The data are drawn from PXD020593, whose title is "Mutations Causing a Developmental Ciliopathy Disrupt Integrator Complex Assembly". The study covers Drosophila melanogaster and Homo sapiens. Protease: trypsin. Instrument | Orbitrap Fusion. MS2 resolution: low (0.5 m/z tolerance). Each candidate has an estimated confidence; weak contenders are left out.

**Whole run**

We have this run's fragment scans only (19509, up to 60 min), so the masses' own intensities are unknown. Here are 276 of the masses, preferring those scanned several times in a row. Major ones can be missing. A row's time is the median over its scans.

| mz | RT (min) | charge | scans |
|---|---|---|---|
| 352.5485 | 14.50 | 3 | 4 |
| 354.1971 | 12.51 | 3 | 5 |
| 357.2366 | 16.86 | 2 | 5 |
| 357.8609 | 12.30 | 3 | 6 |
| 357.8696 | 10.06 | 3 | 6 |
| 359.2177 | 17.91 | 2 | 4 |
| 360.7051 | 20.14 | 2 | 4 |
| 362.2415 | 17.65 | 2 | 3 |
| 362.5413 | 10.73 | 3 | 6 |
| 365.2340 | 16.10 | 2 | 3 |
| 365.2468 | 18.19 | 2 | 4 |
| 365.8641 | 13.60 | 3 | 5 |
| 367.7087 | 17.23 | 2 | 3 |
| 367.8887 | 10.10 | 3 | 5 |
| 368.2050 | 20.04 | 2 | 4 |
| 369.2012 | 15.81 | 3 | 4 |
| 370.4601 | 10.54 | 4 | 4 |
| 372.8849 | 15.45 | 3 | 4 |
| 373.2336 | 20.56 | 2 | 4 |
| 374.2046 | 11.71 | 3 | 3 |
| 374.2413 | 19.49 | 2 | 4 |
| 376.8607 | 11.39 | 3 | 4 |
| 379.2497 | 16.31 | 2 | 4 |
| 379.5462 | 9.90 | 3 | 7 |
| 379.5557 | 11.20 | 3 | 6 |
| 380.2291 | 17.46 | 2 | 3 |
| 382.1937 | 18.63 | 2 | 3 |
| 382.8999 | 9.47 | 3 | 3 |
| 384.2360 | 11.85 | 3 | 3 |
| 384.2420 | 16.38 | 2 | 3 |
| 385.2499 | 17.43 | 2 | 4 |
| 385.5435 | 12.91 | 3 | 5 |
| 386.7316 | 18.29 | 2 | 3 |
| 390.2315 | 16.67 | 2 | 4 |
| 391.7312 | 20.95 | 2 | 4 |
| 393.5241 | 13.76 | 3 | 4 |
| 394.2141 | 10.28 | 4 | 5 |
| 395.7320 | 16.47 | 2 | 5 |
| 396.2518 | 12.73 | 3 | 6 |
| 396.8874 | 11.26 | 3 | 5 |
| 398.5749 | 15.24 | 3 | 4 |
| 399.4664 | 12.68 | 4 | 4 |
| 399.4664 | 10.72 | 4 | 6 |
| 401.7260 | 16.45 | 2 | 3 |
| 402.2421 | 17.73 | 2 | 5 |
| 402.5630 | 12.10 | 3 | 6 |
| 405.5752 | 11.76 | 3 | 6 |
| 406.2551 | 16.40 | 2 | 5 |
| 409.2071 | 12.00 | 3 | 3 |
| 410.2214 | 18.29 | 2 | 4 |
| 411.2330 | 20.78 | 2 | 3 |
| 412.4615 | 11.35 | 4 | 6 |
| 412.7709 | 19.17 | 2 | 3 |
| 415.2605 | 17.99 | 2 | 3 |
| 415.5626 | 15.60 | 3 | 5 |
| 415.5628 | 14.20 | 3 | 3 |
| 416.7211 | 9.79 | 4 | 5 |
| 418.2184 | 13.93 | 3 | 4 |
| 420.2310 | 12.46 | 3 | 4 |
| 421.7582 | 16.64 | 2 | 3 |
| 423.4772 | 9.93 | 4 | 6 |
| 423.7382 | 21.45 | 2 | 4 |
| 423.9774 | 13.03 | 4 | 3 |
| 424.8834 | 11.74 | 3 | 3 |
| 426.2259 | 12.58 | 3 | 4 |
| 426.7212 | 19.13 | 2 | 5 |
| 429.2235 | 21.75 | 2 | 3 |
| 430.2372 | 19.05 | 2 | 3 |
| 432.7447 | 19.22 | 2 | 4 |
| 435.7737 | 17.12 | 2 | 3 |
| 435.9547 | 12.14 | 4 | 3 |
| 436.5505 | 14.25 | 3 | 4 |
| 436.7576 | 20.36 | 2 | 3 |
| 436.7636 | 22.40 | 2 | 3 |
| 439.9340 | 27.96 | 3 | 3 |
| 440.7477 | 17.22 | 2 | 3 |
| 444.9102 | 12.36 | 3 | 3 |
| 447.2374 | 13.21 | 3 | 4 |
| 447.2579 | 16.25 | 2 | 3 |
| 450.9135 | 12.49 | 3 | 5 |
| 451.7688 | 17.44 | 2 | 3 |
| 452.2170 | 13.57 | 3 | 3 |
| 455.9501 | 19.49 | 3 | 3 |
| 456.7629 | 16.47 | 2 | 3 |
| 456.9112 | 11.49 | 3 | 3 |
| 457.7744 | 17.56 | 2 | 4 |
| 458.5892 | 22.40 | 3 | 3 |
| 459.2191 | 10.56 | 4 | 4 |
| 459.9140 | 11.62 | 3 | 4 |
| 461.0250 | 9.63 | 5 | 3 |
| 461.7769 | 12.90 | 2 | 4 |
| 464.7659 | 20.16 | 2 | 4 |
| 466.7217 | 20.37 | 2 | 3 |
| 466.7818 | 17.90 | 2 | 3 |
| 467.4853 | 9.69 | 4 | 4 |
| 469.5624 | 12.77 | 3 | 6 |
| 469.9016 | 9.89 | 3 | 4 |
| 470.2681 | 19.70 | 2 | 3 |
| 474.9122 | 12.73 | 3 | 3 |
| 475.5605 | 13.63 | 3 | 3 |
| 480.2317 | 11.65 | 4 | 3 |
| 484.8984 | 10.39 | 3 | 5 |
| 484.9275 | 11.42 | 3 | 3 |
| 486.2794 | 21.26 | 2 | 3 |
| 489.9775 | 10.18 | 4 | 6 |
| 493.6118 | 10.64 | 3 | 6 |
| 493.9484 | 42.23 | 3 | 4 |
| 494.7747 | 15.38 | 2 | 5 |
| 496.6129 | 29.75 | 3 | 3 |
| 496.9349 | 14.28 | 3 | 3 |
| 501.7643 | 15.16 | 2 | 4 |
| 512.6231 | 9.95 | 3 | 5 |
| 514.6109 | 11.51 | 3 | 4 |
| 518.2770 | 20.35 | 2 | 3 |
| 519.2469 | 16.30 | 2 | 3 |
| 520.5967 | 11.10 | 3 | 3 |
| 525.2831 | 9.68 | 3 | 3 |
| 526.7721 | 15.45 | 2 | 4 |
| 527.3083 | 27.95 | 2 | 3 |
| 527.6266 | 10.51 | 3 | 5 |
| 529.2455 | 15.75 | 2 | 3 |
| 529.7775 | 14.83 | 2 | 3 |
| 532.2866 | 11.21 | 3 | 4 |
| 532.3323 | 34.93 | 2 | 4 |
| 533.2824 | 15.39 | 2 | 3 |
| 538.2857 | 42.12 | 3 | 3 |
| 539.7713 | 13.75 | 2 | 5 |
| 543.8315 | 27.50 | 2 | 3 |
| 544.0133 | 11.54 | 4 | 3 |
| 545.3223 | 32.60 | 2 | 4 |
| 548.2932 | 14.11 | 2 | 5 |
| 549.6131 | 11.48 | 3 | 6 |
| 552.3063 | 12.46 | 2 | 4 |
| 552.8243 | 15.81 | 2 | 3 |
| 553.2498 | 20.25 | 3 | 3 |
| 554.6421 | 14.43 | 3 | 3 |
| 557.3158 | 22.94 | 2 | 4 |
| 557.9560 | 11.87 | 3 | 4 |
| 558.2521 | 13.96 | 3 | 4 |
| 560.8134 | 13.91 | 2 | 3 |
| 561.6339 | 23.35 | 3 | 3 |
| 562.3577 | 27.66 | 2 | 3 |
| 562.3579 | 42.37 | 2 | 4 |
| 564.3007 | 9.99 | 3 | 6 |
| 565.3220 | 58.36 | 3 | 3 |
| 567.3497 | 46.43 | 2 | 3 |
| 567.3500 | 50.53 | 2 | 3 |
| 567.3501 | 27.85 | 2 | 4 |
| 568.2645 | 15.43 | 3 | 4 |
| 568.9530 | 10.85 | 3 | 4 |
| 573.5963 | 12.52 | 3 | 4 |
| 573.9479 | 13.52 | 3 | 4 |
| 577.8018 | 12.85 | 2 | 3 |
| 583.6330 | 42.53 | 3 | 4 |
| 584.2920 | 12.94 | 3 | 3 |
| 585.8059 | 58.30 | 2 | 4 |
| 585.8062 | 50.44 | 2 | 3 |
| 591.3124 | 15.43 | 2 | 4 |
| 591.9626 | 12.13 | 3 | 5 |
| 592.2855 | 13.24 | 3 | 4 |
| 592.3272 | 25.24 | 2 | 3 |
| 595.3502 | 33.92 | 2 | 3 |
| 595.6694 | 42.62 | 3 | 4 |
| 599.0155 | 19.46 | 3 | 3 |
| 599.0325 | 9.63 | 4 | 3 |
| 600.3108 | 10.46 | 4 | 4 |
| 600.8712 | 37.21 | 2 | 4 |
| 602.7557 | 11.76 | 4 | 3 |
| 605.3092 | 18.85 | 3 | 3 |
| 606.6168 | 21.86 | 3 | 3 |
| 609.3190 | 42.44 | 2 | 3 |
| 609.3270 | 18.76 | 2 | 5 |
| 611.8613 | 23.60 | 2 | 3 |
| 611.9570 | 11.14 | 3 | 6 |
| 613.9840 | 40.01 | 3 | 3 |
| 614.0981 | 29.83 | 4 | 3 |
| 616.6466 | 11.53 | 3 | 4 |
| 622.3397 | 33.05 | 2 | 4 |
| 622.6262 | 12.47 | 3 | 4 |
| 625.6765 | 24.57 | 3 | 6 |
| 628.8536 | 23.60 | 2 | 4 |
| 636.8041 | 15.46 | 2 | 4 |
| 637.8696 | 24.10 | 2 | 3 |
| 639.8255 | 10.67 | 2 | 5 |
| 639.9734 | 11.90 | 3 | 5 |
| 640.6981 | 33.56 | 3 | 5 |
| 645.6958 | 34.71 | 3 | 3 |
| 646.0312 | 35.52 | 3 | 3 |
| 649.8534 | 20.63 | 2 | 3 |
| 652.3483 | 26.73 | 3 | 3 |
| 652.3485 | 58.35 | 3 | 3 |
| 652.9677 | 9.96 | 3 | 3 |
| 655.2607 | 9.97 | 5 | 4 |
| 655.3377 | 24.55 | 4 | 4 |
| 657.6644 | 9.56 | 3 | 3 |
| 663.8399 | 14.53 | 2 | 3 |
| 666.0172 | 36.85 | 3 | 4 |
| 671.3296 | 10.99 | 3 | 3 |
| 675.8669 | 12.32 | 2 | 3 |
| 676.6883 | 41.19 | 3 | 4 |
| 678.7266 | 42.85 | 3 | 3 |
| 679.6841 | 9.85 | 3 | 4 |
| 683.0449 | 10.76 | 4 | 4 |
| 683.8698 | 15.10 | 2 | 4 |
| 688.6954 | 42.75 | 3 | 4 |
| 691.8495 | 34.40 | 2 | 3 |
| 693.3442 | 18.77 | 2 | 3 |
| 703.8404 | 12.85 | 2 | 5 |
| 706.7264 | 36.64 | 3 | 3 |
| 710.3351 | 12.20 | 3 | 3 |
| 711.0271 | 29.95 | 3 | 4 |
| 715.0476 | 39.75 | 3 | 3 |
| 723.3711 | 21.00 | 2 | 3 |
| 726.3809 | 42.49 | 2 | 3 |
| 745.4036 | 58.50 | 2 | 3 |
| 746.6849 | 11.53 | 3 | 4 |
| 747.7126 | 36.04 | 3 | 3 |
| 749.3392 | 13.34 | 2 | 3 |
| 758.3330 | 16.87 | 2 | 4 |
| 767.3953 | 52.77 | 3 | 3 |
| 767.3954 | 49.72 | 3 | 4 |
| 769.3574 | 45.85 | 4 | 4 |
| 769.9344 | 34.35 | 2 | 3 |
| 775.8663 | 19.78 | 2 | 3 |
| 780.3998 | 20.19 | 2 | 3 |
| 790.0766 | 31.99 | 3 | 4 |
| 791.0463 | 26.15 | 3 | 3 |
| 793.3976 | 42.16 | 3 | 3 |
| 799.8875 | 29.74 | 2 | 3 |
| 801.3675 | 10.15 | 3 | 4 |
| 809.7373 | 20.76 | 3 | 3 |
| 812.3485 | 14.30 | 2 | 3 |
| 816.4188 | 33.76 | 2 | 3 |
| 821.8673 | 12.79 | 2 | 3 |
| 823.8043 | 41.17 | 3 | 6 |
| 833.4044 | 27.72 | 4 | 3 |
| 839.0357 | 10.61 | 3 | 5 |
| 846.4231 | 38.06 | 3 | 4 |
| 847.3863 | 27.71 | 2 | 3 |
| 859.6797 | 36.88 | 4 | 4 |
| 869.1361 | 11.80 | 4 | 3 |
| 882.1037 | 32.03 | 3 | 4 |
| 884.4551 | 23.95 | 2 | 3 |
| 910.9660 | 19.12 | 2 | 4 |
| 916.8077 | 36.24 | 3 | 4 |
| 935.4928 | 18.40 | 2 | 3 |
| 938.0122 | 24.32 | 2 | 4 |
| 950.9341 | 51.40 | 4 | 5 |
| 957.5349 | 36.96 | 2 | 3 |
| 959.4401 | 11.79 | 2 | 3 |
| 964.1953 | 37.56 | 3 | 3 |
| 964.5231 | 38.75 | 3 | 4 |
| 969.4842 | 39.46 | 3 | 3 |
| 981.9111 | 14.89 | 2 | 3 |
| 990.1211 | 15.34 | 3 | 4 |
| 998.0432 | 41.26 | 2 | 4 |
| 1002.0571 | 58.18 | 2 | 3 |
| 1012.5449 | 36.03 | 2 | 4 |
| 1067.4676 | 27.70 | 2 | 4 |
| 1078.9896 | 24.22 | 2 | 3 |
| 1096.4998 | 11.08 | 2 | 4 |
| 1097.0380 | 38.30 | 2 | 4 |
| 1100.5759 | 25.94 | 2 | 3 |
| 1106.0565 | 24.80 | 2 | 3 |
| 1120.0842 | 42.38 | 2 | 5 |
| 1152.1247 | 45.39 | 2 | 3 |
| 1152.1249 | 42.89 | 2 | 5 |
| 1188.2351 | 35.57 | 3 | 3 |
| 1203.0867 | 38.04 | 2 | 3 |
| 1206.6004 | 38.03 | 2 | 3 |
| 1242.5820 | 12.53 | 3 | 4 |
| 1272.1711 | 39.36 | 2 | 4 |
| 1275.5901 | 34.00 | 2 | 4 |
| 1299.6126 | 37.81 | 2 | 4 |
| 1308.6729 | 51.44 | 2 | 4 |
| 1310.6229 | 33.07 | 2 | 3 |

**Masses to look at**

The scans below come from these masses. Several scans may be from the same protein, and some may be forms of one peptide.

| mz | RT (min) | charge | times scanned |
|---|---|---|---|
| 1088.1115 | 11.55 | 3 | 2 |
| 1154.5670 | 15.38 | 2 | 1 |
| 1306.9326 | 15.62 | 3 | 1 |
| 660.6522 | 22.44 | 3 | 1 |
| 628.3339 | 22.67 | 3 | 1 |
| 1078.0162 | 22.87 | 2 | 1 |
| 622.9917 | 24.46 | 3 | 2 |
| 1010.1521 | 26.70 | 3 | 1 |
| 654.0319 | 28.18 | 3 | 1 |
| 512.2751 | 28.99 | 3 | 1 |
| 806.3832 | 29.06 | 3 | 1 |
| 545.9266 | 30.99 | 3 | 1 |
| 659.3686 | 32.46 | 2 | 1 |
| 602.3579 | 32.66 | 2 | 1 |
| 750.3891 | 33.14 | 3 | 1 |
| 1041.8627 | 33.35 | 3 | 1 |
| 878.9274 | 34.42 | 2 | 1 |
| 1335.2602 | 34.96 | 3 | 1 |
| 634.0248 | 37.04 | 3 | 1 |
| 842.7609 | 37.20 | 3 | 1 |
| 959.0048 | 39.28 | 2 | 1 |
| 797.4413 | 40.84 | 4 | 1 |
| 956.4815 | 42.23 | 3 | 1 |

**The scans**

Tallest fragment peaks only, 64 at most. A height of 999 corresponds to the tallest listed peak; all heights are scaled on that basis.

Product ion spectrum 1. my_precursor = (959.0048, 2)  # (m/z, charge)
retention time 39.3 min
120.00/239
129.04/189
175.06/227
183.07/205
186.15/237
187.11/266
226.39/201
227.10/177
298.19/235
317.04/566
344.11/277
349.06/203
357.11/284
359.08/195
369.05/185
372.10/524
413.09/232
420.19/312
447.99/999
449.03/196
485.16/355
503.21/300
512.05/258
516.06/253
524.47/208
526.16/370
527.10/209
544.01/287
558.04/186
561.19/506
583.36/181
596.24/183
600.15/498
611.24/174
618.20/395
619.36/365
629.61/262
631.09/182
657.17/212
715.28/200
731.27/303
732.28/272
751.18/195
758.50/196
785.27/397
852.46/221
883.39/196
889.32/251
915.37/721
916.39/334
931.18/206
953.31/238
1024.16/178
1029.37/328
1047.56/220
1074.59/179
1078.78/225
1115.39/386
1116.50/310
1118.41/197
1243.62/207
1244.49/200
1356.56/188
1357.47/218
Assignment: SDNMIIQSIALLDQLDK [confident, 99%]
From: Nucleolar protein 56 (Nop56, Q8IGT5, Drosophila melanogaster)
Assigned peaks:
- 129.04: y(1)-H2O
- 175.06: a(2)
- 317.04: b(3)
- 357.11: y(3)-H2O
- 447.99: b(4)
- 449.03: b(4) isotope
- 485.16: y(4)-H2O
- 503.21: y(4)
- 544.01: b(5)-NH3
- 561.19: b(5)
- 600.15: y(5)-H2O
- 618.20: y(5)
- 657.17: b(6)-NH3
- 731.27: y(6)
- 785.27: b(7)-NH3
- 889.32: b(8)
- 915.37: y(8)
- 916.39: y(8) isotope
- 1115.39: y(10)
- 1116.50: y(10) isotope
- 1243.62: y(11)
- 1244.49: y(11) isotope
- 1356.56: y(12)

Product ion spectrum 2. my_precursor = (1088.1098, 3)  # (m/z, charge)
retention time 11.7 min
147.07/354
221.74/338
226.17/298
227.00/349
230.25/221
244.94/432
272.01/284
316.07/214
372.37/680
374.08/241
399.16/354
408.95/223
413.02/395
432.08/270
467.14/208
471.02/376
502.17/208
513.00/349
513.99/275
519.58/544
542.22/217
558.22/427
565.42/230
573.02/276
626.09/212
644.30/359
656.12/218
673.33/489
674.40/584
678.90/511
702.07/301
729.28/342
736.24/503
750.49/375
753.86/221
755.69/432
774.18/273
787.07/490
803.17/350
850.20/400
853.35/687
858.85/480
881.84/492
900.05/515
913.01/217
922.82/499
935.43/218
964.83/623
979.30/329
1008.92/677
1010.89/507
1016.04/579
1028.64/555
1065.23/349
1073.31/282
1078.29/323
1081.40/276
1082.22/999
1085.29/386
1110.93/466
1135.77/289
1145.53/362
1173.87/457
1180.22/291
Assignment: AAEDEGETNGASNGNGAAAEAEN[+0.9840]GNGNDDGEPKK with an M+1 precursor [tentative, 45%] / AAEDEGETNGASNGNGAAAEAENGN[+0.9840]GNDDGEPKK with an M+1 precursor [doubtful, 15%] / AAEDEGETNGASNGN[+0.9840]GAAAEAENGNGNDDGEPKK with an M+1 precursor [doubtful, 10%] / AAEDEGETN[+0.9840]GASNGNGAAAEAENGNGNDDGEPKK with an M+1 precursor [doubtful, 10%]
From: Nucleolar protein 56 (Nop56, Q8IGT5, Drosophila melanogaster), if the peptide is right
Assigned peaks for the first candidate:
- 147.07: y(1)
- 272.01: b(3)
- 372.37: y(3)
- 558.22: y(5)
- 573.02: b(6) or y(17)+++
- 673.33: y(6)
- 702.07: b(7)
- 803.17: b(8)
- 858.85: y(17)++
- 922.82: y(19)++
- 935.43: b(21)-H2O++
- 1008.92: b(22)++ or y(21)++
- 1065.23: y(22)++
- 1073.31: y(10)
- 1180.22: b(26)++

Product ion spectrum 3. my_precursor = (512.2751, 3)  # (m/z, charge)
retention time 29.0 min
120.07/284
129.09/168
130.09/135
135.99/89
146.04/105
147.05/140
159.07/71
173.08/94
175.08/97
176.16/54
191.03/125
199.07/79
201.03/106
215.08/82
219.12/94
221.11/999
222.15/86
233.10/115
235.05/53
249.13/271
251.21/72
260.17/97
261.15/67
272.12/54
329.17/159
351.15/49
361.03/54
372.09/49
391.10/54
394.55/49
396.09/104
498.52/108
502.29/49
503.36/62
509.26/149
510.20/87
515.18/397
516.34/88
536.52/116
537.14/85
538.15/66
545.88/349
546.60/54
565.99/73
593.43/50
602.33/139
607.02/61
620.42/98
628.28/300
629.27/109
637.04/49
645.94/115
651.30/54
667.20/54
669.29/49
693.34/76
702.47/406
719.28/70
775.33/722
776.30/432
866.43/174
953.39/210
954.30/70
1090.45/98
Assignment: MSLIHSFVTQMLK [confident, 99%]
From: Mediator of RNA polymerase II transcription subunit 23 (MED23, Q9W1X7, Drosophila melanogaster)
Assigned peaks:
- 120.07: Imm-F
- 129.09: y(1)-H2O
- 147.05: y(1)
- 191.03: a(2)
- 201.03: b(2)-H2O
- 219.12: b(2)
- 260.17: y(2)
- 351.15: y(6)-H2O++
- 391.10: y(3)
- 502.29: y(4)-NH3
- 509.26: b(9)++
- 545.88: y(9)++
- 593.43: y(10)-H2O++
- 602.33: y(10)++ or y(5)-H2O
- 620.42: y(5)
- 651.30: b(6)-H2O
- 669.29: b(6)
- 693.34: y(12)-H2O++
- 702.47: y(12)++
- 719.28: y(6)
- 866.43: y(7)
- 953.39: y(8)
- 954.30: y(8) isotope
- 1090.45: y(9)

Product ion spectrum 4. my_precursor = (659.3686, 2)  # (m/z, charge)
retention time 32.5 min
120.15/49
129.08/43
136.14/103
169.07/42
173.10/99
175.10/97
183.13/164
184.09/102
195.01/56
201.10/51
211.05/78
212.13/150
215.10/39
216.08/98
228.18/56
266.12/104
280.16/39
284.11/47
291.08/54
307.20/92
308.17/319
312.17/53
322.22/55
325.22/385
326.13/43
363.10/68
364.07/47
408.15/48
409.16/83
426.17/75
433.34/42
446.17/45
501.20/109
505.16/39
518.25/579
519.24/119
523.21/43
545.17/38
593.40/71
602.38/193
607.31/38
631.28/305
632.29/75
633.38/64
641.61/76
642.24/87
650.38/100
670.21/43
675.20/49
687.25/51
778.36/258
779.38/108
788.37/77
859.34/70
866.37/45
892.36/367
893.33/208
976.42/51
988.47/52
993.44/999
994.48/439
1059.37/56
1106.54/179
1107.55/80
Assignment: NPITNFLPVFR [confident, 99%]
From: Mediator of RNA polymerase II transcription subunit 23 (MED23, Q9W1X7, Drosophila melanogaster)
Assigned peaks:
- 175.10: y(1)
- 195.01: b(2)-NH3
- 212.13: b(2)
- 308.17: b(3)-NH3
- 322.22: y(2)
- 325.22: b(3)
- 408.15: b(4)-H2O
- 409.16: b(4)-NH3
- 426.17: b(4)
- 501.20: y(4)-NH3
- 518.25: y(4)
- 519.24: y(4) isotope
- 523.21: b(5)-NH3
- 602.38: y(10)++
- 631.28: y(5)
- 632.29: y(5) isotope
- 650.38: prec-H2O++
- 670.21: b(6)-NH3
- 687.25: b(6)
- 778.36: y(6)
- 779.38: y(6) isotope
- 892.36: y(7)
- 893.33: y(7) isotope
- 976.42: y(8)-NH3
- 993.44: y(8)
- 994.48: y(8) isotope
- 1106.54: y(9)
- 1107.55: y(9) isotope

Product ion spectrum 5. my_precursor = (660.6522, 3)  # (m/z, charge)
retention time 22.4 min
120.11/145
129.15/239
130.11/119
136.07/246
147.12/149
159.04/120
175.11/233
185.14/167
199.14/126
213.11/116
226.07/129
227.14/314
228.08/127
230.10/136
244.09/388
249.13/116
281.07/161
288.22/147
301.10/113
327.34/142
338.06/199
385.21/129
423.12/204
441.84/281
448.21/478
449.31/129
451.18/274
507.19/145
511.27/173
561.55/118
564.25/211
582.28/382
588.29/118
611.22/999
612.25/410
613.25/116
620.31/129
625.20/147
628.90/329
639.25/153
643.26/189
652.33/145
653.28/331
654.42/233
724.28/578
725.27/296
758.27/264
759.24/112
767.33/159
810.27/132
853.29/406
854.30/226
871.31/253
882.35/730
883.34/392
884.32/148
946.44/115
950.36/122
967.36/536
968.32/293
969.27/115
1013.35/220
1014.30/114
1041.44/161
Assignment: SRPGLAANDMNELYC[+57.0215]LR [confident, 99%]
From: LIM domain-containing protein (stck, Q8INQ9, Drosophila melanogaster)
Assigned peaks:
- 136.07: Imm-Y
- 175.11: y(1)
- 226.07: b(2)-H2O
- 244.09: b(2)
- 288.22: y(2)
- 327.34: b(7)++
- 441.84: b(9)++
- 448.21: y(3)
- 449.31: y(3) isotope
- 507.19: b(10)++
- 511.27: b(5)
- 564.25: b(6)-H2O or b(11)++
- 582.28: b(6)
- 611.22: y(4)
- 612.25: y(4) isotope
- 628.90: b(12)++
- 653.28: b(7)
- 724.28: y(5)
- 725.27: y(5) isotope
- 767.33: b(8)
- 853.29: y(6)
- 854.30: y(6) isotope
- 882.35: b(9)
- 883.34: b(9) isotope
- 950.36: y(7)-NH3
- 967.36: y(7)
- 968.32: y(7) isotope
- 1013.35: b(10)
- 1014.30: b(10) isotope

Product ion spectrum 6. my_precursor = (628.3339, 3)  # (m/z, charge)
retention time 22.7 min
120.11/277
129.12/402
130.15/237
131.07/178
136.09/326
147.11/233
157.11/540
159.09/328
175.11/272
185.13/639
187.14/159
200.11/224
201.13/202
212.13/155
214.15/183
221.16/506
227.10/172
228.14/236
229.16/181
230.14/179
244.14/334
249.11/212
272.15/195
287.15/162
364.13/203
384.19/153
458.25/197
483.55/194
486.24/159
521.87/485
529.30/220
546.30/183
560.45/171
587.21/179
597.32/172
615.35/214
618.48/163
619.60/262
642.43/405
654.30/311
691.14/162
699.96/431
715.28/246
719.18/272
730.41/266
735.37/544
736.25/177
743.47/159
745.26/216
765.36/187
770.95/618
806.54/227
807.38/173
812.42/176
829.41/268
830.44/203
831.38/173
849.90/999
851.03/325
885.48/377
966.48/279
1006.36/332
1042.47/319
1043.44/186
Assignment: LASAAADSTEHVDLLLTR [confident, 99%]
From: Cell division cycle 14, isoform A (Cdc14, Q9VLW7, Drosophila melanogaster)
Assigned peaks:
- 157.11: a(2) or y(1)-H2O
- 175.11: y(1)
- 185.13: b(2)
- 244.14: a(3)
- 272.15: b(3)
- 615.35: y(5)
- 642.43: y(11)++
- 699.96: y(12)++
- 730.41: y(6)
- 735.37: y(13)++
- 770.95: y(14)++
- 806.54: y(15)++
- 812.42: y(7)-NH3
- 829.41: y(7)
- 849.90: y(16)++
- 885.48: y(17)++
- 966.48: y(8)

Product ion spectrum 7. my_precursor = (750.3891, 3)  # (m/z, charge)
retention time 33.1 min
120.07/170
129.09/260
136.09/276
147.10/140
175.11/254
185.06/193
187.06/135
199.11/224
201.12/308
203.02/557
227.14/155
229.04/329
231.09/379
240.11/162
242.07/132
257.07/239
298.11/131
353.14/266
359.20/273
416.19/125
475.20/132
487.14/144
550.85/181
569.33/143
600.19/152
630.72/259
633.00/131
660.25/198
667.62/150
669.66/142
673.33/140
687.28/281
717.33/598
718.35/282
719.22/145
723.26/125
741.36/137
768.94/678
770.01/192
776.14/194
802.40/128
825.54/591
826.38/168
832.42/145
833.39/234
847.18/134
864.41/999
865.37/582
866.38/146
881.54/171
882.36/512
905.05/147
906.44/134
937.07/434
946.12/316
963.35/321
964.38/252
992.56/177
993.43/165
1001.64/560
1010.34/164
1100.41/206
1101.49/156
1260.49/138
Assignment: TEQQLLYLC[+57.0215]HVFGPFLQR [confident, 99%]
From: Mediator of RNA polymerase II transcription subunit 23 (MED23, Q9W1X7, Drosophila melanogaster)
Assigned peaks:
- 120.07: Imm-F
- 136.09: Imm-Y
- 175.11: y(1)
- 203.02: a(2)
- 231.09: b(2)
- 359.20: b(3) or y(6)++
- 416.19: y(3)
- 487.14: b(4)
- 550.85: y(9)++ or y(13)+++
- 600.19: b(5)
- 630.72: y(10)++
- 660.25: y(5)
- 687.28: y(11)++
- 717.33: y(6)
- 718.35: y(6) isotope
- 768.94: y(12)++
- 825.54: y(13)++
- 864.41: y(7)
- 865.37: y(7) isotope
- 882.36: y(14)++
- 946.12: y(15)++
- 963.35: y(8)
- 964.38: y(8) isotope
- 1010.34: y(16)++
- 1260.49: y(10)

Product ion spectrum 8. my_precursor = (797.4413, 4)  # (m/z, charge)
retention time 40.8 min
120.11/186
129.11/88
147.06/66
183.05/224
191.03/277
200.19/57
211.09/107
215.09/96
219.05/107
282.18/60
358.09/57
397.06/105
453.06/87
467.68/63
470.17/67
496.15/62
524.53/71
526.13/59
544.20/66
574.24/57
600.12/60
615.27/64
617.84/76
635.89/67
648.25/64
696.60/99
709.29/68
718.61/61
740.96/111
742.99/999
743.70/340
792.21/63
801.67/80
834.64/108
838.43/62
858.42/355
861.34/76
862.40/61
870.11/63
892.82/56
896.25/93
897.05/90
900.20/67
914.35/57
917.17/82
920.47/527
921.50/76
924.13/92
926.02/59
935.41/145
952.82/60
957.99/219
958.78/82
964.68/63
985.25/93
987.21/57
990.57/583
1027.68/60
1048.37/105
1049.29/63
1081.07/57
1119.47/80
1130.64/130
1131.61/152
Assignment: AFPLADAQLTAKIMNLLQQALNYNQLRK [confident, 99%]
From: NHP2-like protein 1 homolog (hoip, Q9U3Z7, Drosophila melanogaster)
Assigned peaks:
- 120.11: Imm-F
- 129.11: y(1)-H2O
- 147.06: y(1)
- 191.03: a(2)
- 215.09: b(4)++
- 219.05: b(2)
- 544.20: y(4)
- 615.27: b(6)
- 834.64: y(21)+++
- 858.42: y(14)++ or y(22)+++
- 920.47: y(24)+++
- 924.13: y(15)++
- 935.41: y(7)
- 957.99: y(25)+++
- 990.57: y(26)+++
- 1048.37: y(8)
- 1049.29: y(8) isotope
- 1119.47: y(9)
- 1130.64: y(19)++

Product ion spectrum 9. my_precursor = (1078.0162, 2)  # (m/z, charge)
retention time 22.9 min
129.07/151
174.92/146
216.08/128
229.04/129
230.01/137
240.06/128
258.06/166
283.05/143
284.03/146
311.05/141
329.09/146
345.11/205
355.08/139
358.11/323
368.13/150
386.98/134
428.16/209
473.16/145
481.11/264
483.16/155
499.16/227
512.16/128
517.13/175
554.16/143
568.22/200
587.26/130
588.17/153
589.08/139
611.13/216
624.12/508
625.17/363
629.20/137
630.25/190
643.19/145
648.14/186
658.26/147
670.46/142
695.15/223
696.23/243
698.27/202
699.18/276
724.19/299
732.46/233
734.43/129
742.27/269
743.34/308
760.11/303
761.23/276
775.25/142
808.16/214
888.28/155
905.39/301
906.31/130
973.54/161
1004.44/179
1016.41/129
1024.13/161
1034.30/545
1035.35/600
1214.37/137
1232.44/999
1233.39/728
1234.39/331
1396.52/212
Assignment: SGLSTASGVYPTPELASC[+57.0215]TEK [confident, 99%]
From: Cell division cycle 14, isoform A (Cdc14, Q9VLW7, Drosophila melanogaster)
Assigned peaks:
- 230.01: a(3)
- 240.06: b(3)-H2O
- 258.06: b(3)
- 345.11: b(4)
- 428.16: b(5)-H2O
- 499.16: b(6)-H2O
- 517.13: b(6)
- 568.22: y(10)++
- 624.12: y(5)
- 643.19: b(8)-H2O
- 695.15: y(6)
- 698.27: y(12)++
- 742.27: b(9)-H2O
- 760.11: b(9)
- 808.16: y(7)
- 1016.41: y(9)-H2O
- 1034.30: y(9)
- 1232.44: y(11)
- 1233.39: y(11) isotope

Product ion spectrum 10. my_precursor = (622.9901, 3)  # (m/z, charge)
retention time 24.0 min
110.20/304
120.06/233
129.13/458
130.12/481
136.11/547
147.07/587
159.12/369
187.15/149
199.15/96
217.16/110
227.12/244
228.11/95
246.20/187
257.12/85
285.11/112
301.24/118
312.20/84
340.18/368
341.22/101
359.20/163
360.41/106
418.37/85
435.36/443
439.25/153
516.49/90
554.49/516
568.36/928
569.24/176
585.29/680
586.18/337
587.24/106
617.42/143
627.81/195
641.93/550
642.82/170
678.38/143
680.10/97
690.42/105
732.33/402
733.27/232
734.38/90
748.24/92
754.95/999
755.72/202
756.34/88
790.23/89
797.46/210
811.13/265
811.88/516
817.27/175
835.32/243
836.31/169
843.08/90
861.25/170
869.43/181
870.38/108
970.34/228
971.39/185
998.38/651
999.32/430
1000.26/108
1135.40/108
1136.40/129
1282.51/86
Assignment: IREWYSYHFPELVK [confident, 99%]
From: Nucleolar protein 56 (Nop56, Q8IGT5, Drosophila melanogaster)
Assigned peaks:
- 120.06: Imm-F
- 136.11: Imm-Y
- 147.07: y(1)
- 159.12: Imm-W
- 246.20: y(2)
- 359.20: y(3)
- 418.37: b(6)++
- 435.36: y(7)++
- 568.36: b(8)++
- 585.29: y(5) or b(4)
- 641.93: y(10)++ or b(9)++
- 690.42: b(10)++
- 732.33: y(6)
- 733.27: y(6) isotope
- 748.24: b(5)
- 754.95: b(11)++
- 811.88: b(12)++
- 817.27: b(6)-H2O
- 835.32: b(6)
- 836.31: b(6) isotope
- 861.25: b(13)++
- 869.43: y(7)
- 870.38: y(7) isotope
- 998.38: b(7)
- 999.32: b(7) isotope
- 1135.40: b(8)
- 1282.51: b(9) or y(10)

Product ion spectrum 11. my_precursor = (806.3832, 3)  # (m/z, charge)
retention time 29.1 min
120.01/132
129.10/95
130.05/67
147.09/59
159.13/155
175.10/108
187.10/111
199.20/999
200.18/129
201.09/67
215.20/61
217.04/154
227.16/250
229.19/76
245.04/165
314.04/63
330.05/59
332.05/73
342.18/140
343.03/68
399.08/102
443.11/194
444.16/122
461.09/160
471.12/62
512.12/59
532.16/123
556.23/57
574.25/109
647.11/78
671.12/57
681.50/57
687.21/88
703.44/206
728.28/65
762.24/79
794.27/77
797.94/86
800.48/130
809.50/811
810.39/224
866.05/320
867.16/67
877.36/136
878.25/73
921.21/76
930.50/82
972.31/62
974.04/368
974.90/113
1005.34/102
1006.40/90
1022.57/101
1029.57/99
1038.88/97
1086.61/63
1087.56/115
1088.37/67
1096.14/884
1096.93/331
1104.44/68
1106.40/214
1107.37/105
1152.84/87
Assignment: LIDESELPDWLTKDDDEVER [confident, 99%]
From: ATP-dependent helicase brm (brm, P25439, Drosophila melanogaster)
Assigned peaks:
- 159.13: Imm-W
- 175.10: y(1)
- 199.20: a(2)
- 227.16: b(2)
- 342.18: b(3)
- 471.12: b(4)
- 532.16: y(4)
- 687.21: b(6)
- 703.44: y(11)++
- 762.24: y(6)
- 809.50: y(13)++
- 866.05: y(14)++
- 877.36: y(7)
- 878.25: y(7) isotope
- 930.50: y(15)++
- 974.04: y(16)++
- 1005.34: y(8)
- 1029.57: y(17)-H2O++
- 1038.88: y(17)++
- 1096.14: y(18)++
- 1106.40: y(9)
- 1107.37: y(9) isotope
- 1152.84: y(19)++

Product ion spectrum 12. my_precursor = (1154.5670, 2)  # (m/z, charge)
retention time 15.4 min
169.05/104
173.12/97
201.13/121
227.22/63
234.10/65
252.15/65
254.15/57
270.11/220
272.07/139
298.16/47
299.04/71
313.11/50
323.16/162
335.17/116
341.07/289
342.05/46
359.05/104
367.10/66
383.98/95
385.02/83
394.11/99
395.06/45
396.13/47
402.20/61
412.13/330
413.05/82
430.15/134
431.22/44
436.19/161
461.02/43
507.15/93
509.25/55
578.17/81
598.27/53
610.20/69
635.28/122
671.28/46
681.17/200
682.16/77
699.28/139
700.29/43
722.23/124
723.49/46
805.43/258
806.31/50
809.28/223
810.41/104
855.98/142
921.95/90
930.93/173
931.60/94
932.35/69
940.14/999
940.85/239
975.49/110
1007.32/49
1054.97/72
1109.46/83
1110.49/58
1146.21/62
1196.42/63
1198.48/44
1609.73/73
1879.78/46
Assignment: SLASAPATPTQSSSNVSSGAATTSK [confident, 99%]
From: ATP-dependent helicase brm (brm, P25439, Drosophila melanogaster)
Assigned peaks:
- 173.12: a(2)
- 201.13: b(2)
- 234.10: y(2)
- 254.15: b(3)-H2O
- 272.07: b(3)
- 335.17: y(3)
- 341.07: b(4)-H2O
- 359.05: b(4)
- 402.20: a(5)
- 412.13: b(5)-H2O
- 413.05: b(5)-H2O isotope
- 430.15: b(5)
- 431.22: b(5) isotope
- 436.19: y(4)
- 507.15: y(5)
- 509.25: b(6)-H2O
- 578.17: y(6)
- 598.27: b(7)
- 635.28: y(7)
- 671.28: a(8)
- 681.17: b(8)-H2O
- 682.16: b(8)-H2O isotope
- 699.28: b(8)
- 700.29: b(8) isotope
- 722.23: y(8)
- 805.43: y(17)++
- 809.28: y(9)
- 810.41: y(9) isotope
- 855.98: y(18)++
- 930.93: y(20)-H2O++
- 940.14: y(20)++
- 975.49: y(21)++
- 1007.32: b(11)-H2O
- 1054.97: y(23)++
- 1109.46: y(12)
- 1110.49: y(12) isotope
- 1196.42: y(13)
- 1609.73: y(17)

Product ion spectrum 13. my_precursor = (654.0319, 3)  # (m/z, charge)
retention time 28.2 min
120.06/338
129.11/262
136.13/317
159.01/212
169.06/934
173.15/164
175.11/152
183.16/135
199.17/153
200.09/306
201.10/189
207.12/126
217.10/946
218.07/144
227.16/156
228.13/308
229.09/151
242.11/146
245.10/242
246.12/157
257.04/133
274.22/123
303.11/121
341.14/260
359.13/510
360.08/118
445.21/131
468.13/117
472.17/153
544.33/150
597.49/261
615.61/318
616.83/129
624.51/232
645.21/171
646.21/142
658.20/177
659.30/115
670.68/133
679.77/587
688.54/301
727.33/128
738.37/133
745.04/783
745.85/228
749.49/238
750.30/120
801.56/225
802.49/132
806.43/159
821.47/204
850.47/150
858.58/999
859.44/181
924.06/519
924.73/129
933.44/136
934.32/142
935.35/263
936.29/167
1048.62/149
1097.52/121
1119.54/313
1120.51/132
Against scan 8, this peptide measures about 1226.66 Da lighter. Recurring here: that scan's y(4), y(7), y(8), y(9) and y(15)++.
Assignment: IMNLLQQALNYNQLRK [confident, 99%]
From: NHP2-like protein 1 homolog (hoip, Q9U3Z7, Drosophila melanogaster)
Assigned peaks:
- 129.11: y(1)-H2O
- 136.13: Imm-Y
- 217.10: a(2)
- 227.16: b(2)-H2O
- 245.10: b(2)
- 303.11: y(2)
- 341.14: b(3)-H2O
- 359.13: b(3)
- 360.08: b(3) isotope
- 472.17: b(4)
- 544.33: y(4)
- 624.51: y(10)++
- 688.54: y(11)++
- 745.04: y(12)++
- 801.56: y(13)++
- 821.47: y(6)
- 858.58: y(14)++
- 924.06: y(15)++
- 935.35: y(7)
- 936.29: y(7) isotope
- 1048.62: y(8)
- 1119.54: y(9)
- 1120.51: y(9) isotope

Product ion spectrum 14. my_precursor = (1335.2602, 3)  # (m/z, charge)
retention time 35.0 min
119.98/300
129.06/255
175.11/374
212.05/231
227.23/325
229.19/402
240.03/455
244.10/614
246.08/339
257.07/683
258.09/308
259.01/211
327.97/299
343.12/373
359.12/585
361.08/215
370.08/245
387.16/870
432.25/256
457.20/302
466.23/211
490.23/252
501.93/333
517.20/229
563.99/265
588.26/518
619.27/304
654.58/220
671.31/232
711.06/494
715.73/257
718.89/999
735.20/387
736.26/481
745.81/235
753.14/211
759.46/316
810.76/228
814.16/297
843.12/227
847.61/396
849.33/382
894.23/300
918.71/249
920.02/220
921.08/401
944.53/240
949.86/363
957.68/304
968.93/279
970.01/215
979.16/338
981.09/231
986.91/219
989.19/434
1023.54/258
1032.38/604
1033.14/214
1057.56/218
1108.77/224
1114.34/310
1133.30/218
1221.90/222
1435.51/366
Assignment: QQFLQTILHQDDNEEEEENEVPDDEMINMMIAR [fairly confident, 90%]
From: ATP-dependent helicase brm (brm, P25439, Drosophila melanogaster)
Assigned peaks:
- 119.98: Imm-F
- 129.06: b(2)++
- 175.11: y(1)
- 229.19: a(2)
- 246.08: y(2)
- 257.07: b(2)
- 359.12: y(3)
- 490.23: y(4)
- 517.20: b(4)
- 619.27: b(10)++
- 735.20: y(6)
- 979.16: y(8)
- 1114.34: b(18)++
- 1435.51: y(12)

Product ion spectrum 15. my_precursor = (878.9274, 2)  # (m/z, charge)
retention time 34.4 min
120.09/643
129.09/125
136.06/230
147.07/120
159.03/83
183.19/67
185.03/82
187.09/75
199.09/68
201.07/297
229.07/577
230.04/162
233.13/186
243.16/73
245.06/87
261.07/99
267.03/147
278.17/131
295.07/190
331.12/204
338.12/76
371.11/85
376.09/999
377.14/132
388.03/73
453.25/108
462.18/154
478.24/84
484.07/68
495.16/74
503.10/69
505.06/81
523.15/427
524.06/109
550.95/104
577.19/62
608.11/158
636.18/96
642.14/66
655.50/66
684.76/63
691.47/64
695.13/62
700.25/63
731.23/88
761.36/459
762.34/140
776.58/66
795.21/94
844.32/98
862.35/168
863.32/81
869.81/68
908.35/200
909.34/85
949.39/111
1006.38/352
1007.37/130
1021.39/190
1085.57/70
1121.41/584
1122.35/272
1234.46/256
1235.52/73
Assignment: DLFFIDGSTPSDAIMK [confident, 99%]
From: Cell division cycle 14, isoform A (Cdc14, Q9VLW7, Drosophila melanogaster)
Assigned peaks:
- 120.09: Imm-F
- 129.09: y(1)-H2O
- 147.07: y(1)
- 201.07: a(2)
- 229.07: b(2)
- 261.07: y(2)-NH3
- 278.17: y(2)
- 376.09: b(3)
- 377.14: b(3) isotope
- 462.18: y(4)
- 495.16: a(4)
- 523.15: b(4)
- 524.06: b(4) isotope
- 577.19: y(5)
- 636.18: b(5)
- 691.47: y(13)++
- 761.36: y(7)
- 762.34: y(7) isotope
- 844.32: y(8)-H2O
- 862.35: y(8)
- 863.32: y(8) isotope
- 869.81: prec-H2O++
- 949.39: y(9)
- 1006.38: y(10)
- 1007.37: y(10) isotope
- 1121.41: y(11)
- 1122.35: y(11) isotope
- 1234.46: y(12)
- 1235.52: y(12) isotope

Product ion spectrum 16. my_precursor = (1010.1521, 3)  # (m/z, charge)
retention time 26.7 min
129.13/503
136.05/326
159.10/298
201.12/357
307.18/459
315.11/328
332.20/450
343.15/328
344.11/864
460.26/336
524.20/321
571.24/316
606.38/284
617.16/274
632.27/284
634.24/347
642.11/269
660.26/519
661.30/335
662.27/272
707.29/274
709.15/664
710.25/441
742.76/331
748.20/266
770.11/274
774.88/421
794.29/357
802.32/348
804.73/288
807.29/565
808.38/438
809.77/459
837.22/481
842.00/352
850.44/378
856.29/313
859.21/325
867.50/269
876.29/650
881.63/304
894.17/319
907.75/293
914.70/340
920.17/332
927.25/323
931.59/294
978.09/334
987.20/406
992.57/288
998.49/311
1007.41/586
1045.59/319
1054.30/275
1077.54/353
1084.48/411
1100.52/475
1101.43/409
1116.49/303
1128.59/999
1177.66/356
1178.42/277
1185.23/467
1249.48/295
Assignment: VSGMWKPDSSAGSNSGSGSAGLSLFSLQGQK with an M+1 precursor [fairly confident, 90%]
Assigned peaks:
- 159.10: Imm-W
- 332.20: y(3)
- 460.26: y(4)
- 660.26: y(6)
- 774.88: b(16)++
- 807.29: y(7)
- 1007.41: y(9)
- 1054.30: b(23)++
- 1177.66: y(11)

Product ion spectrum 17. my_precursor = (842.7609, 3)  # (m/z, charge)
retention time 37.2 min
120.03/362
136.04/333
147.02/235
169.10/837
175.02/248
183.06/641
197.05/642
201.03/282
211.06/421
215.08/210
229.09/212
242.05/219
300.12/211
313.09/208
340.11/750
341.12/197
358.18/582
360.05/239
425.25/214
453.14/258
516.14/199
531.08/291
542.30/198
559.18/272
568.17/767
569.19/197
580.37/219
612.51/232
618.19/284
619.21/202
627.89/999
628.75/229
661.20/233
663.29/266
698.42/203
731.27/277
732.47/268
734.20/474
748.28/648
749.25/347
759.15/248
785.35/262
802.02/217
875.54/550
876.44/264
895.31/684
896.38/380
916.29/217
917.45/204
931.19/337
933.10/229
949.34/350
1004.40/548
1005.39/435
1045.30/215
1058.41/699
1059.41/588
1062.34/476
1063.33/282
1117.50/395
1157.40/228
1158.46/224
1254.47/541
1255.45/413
Assignment: FALDESASQIPLPVYFSNVC[+57.0215]LR [confident, 99%]
From: Mediator of RNA polymerase II transcription subunit 23 (MED23, Q9W1X7, Drosophila melanogaster)
Assigned peaks:
- 120.03: Imm-F
- 136.04: Imm-Y
- 175.02: y(1)
- 201.03: b(2)-H2O
- 580.37: b(11)++
- 627.89: b(12)-H2O++ or y(10)++
- 661.20: y(5)
- 663.29: b(6)
- 731.27: y(6)-NH3
- 734.20: b(7)
- 748.28: y(6)
- 749.25: y(6) isotope
- 895.31: y(7)
- 896.38: y(7) isotope
- 949.34: b(9)
- 1045.30: b(10)-NH3
- 1058.41: y(8)
- 1059.41: y(8) isotope
- 1062.34: b(10)
- 1063.33: b(10) isotope
- 1157.40: y(9)
- 1254.47: y(10)
- 1255.45: y(10) isotope

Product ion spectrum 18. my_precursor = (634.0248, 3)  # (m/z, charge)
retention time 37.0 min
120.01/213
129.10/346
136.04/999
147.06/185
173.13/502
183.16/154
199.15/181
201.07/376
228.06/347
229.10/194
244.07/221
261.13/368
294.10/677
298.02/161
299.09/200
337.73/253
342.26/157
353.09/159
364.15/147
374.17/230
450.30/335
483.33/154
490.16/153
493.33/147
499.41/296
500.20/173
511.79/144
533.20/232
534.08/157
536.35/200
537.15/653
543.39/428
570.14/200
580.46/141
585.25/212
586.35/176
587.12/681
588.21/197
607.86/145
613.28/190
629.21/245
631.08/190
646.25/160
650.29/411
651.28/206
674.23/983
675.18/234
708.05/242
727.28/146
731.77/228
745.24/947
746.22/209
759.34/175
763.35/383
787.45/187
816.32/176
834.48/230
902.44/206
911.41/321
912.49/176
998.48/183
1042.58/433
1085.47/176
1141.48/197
Assignment: LNAAYLIGSYAIIYLNK [confident, 99%]
From: Cell division cycle 14, isoform A (Cdc14, Q9VLW7, Drosophila melanogaster)
Assigned peaks:
- 129.10: y(1)-H2O
- 136.04: Imm-Y
- 147.06: y(1)
- 228.06: b(2)
- 244.07: y(2)-NH3
- 261.13: y(2)
- 299.09: b(3)
- 353.09: b(4)-NH3
- 374.17: y(3)
- 499.41: y(8)++
- 533.20: b(5)
- 537.15: y(4)
- 629.21: b(6)-NH3
- 646.25: b(6)
- 650.29: y(5)
- 651.28: y(5) isotope
- 759.34: b(7)
- 763.35: y(6)
- 816.32: b(8)
- 834.48: y(7)
- 1141.48: y(10)

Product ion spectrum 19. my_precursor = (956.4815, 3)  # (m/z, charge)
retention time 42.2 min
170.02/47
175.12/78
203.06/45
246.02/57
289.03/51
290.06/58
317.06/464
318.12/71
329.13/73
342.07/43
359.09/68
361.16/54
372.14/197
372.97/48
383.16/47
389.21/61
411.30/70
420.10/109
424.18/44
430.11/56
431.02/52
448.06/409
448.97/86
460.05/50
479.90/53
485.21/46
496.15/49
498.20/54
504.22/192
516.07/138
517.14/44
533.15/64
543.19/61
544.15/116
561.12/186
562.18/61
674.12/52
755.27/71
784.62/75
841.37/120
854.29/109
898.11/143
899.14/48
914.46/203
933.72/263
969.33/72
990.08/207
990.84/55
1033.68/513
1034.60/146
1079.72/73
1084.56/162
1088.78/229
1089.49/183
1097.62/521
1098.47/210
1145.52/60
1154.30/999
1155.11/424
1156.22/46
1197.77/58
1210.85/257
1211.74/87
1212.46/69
Against scan 1, this peptide measures about 950.43 Da heavier. The peaks in common include scan 1's b(3), b(4) and b(5).
Assignment: SDNMIIQSIALLDQLDKDVNTFSMR [confident, 99%]
From: Nucleolar protein 56 (Nop56, Q8IGT5, Drosophila melanogaster)
Assigned peaks:
- 175.12: y(1)
- 203.06: b(2)
- 317.06: b(3)
- 420.10: a(4)
- 430.11: b(4)-H2O
- 448.06: b(4)
- 448.97: b(4) isotope
- 533.15: a(5)
- 543.19: b(5)-H2O
- 544.15: b(5)-NH3
- 561.12: b(5)
- 562.18: b(5) isotope
- 674.12: b(6)
- 755.27: y(6)
- 841.37: y(14)++
- 854.29: y(7)
- 898.11: y(15)++
- 933.72: y(16)++
- 969.33: y(8)
- 990.08: y(17)++
- 1033.68: y(18)++
- 1097.62: y(19)++
- 1154.30: y(20)++
- 1210.85: y(21)++
- 1212.46: y(10)

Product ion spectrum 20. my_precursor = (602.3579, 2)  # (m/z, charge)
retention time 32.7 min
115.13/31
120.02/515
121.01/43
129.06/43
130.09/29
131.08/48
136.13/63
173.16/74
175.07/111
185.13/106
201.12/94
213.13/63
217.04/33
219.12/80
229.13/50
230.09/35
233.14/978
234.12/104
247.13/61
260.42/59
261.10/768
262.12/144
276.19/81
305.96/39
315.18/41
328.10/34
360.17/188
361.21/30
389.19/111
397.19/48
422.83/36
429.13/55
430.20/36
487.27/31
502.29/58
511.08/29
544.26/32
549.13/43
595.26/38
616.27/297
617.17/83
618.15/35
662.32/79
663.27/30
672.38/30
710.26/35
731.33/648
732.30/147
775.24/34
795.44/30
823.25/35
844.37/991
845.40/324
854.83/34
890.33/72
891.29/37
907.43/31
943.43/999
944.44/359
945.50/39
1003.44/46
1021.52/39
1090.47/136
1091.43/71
Assignment: LFVLDNLLTR [confident, 99%]
From: Chromatin-remodeling ATPase INO80 (Ino80, Q9VDY1, Drosophila melanogaster)
Assigned peaks:
- 120.02: Imm-F
- 175.07: y(1)
- 233.14: a(2)
- 261.10: b(2)
- 276.19: y(2)
- 360.17: b(3)
- 361.21: b(3) isotope
- 389.19: y(3)
- 422.83: y(7)++
- 502.29: y(4)
- 616.27: y(5)
- 617.17: y(5) isotope
- 731.33: y(6)
- 732.30: y(6) isotope
- 844.37: y(7)
- 845.40: y(7) isotope
- 943.43: y(8)
- 944.44: y(8) isotope
- 1090.47: y(9)
- 1091.43: y(9) isotope

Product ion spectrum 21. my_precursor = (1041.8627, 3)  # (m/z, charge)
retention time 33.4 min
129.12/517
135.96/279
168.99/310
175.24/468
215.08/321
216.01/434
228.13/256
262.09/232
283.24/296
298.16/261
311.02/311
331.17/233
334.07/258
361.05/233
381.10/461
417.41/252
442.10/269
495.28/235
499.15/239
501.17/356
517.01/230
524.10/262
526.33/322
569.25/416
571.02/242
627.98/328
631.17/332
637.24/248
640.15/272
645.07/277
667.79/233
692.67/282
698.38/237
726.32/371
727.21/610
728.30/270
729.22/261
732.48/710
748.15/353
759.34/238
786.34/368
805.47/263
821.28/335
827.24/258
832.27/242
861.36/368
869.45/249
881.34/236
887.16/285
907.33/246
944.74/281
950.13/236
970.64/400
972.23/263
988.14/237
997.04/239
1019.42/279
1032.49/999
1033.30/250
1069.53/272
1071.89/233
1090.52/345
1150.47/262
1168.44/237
Assignment: unassigned

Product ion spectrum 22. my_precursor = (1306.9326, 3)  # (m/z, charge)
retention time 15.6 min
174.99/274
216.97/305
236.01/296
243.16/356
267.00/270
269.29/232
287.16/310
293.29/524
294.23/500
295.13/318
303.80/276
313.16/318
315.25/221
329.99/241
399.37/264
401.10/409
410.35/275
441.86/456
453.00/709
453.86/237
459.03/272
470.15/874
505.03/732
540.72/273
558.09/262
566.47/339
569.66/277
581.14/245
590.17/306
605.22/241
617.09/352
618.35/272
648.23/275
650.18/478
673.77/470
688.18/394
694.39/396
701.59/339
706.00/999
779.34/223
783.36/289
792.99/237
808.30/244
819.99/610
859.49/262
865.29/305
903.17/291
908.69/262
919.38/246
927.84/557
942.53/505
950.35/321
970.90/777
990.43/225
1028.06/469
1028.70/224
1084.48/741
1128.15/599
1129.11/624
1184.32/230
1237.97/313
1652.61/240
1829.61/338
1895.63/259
Assignment: unknown

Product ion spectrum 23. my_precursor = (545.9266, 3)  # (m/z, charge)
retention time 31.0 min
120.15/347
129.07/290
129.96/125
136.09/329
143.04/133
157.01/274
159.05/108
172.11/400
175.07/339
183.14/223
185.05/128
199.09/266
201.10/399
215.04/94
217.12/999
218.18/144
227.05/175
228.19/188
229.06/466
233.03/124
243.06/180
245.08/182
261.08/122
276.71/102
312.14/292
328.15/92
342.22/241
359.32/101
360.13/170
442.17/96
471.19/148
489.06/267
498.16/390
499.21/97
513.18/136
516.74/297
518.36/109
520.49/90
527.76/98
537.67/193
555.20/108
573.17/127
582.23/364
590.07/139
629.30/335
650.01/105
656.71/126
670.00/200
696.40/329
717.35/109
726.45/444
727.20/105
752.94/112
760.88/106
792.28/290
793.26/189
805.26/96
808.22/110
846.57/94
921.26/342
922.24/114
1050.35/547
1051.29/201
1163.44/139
Assignment: MIDLLEEYMWHR [confident, 99%]
From: Chromatin-remodeling ATPase INO80 (Ino80, Q9VDY1, Drosophila melanogaster)
Assigned peaks:
- 136.09: Imm-Y
- 157.01: y(1)-H2O or y(2)++
- 159.05: Imm-W
- 175.07: y(1)
- 217.12: a(2)
- 227.05: b(2)-H2O
- 245.08: b(2)
- 312.14: y(2)
- 360.13: b(3)
- 498.16: y(3)
- 499.21: y(3) isotope
- 582.23: y(8)++
- 629.30: y(4)
- 696.40: y(10)++
- 752.94: y(11)++
- 792.28: y(5)
- 793.26: y(5) isotope
- 921.26: y(6)
- 922.24: y(6) isotope
- 1050.35: y(7)
- 1051.29: y(7) isotope
- 1163.44: y(8)

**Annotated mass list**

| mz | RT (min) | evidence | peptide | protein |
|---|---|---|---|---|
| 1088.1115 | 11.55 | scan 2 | AAEDEGETNGASNGNGAAAEAEN[+0.9840]GNGNDDGEPKK with an M+1 precursor (only a guess) | Nop56, if the peptide is right |
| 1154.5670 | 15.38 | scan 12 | SLASAPATPTQSSSNVSSGAATTSK | brm |
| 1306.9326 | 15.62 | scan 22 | unknown | - |
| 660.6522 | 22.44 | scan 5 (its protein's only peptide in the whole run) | SRPGLAANDMNELYC[+57.0215]LR | stck (rests on one peptide) |
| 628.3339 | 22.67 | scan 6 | LASAAADSTEHVDLLLTR | Cdc14 |
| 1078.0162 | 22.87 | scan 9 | SGLSTASGVYPTPELASC[+57.0215]TEK | Cdc14 |
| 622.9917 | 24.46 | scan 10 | IREWYSYHFPELVK | Nop56 |
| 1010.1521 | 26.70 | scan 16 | VSGMWKPDSSAGSNSGSGSAGLSLFSLQGQK with an M+1 precursor | - |
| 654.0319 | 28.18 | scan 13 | IMNLLQQALNYNQLRK | hoip |
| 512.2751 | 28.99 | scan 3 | MSLIHSFVTQMLK | MED23 |
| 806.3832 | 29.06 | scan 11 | LIDESELPDWLTKDDDEVER | brm |
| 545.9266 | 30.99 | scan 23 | MIDLLEEYMWHR | Ino80 |
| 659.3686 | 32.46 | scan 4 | NPITNFLPVFR | MED23 |
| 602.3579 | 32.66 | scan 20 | LFVLDNLLTR | Ino80 |
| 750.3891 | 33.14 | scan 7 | TEQQLLYLC[+57.0215]HVFGPFLQR | MED23 |
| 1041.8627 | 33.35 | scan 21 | unknown | - |
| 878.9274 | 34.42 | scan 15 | DLFFIDGSTPSDAIMK | Cdc14 |
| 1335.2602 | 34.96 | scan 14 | QQFLQTILHQDDNEEEEENEVPDDEMINMMIAR | brm |
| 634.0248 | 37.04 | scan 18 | LNAAYLIGSYAIIYLNK | Cdc14 |
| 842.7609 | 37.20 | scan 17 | FALDESASQIPLPVYFSNVC[+57.0215]LR | MED23 |
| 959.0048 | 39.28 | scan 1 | SDNMIIQSIALLDQLDK | Nop56 |
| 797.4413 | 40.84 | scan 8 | AFPLADAQLTAKIMNLLQQALNYNQLRK | hoip |
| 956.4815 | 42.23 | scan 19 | SDNMIIQSIALLDQLDKDVNTFSMR | Nop56 |

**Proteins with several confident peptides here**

- Scans 1, 10 and 19: 3 peptides of Nucleolar protein 56 (Nop56, Q8IGT5, Drosophila melanogaster). These scans cover residues 165-203 of its 496 residues. Scan 2 may belong here too.
- Scans 3, 4, 7 and 17: 4 peptides of Mediator of RNA polymerase II transcription subunit 23 (MED23, Q9W1X7, Drosophila melanogaster). These scans cover residues 394-404, 541-553, 934-955 and 1231-1248 of its 1439 residues.
- Scans 6, 9, 15 and 18: 4 peptides of Cell division cycle 14, isoform A (Cdc14, Q9VLW7, Drosophila melanogaster). These scans cover residues 97-113, 251-266, 367-384 and 494-514 of its 1052 residues.
- Scans 8 and 13: 2 peptides of NHP2-like protein 1 homolog (hoip, Q9U3Z7, Drosophila melanogaster). These scans cover residues 9-36 of its 127 residues.
- Scans 11, 12 and 14: 3 peptides of ATP-dependent helicase brm (brm, P25439, Drosophila melanogaster). These scans cover residues 1262-1294, 1323-1342 and 1591-1615 of its 1638 residues.
- Scans 20 and 23: 2 peptides of Chromatin-remodeling ATPase INO80 (Ino80, Q9VDY1, Drosophila melanogaster). These scans cover residues 1158-1167 and 1184-1195 of its 1638 residues.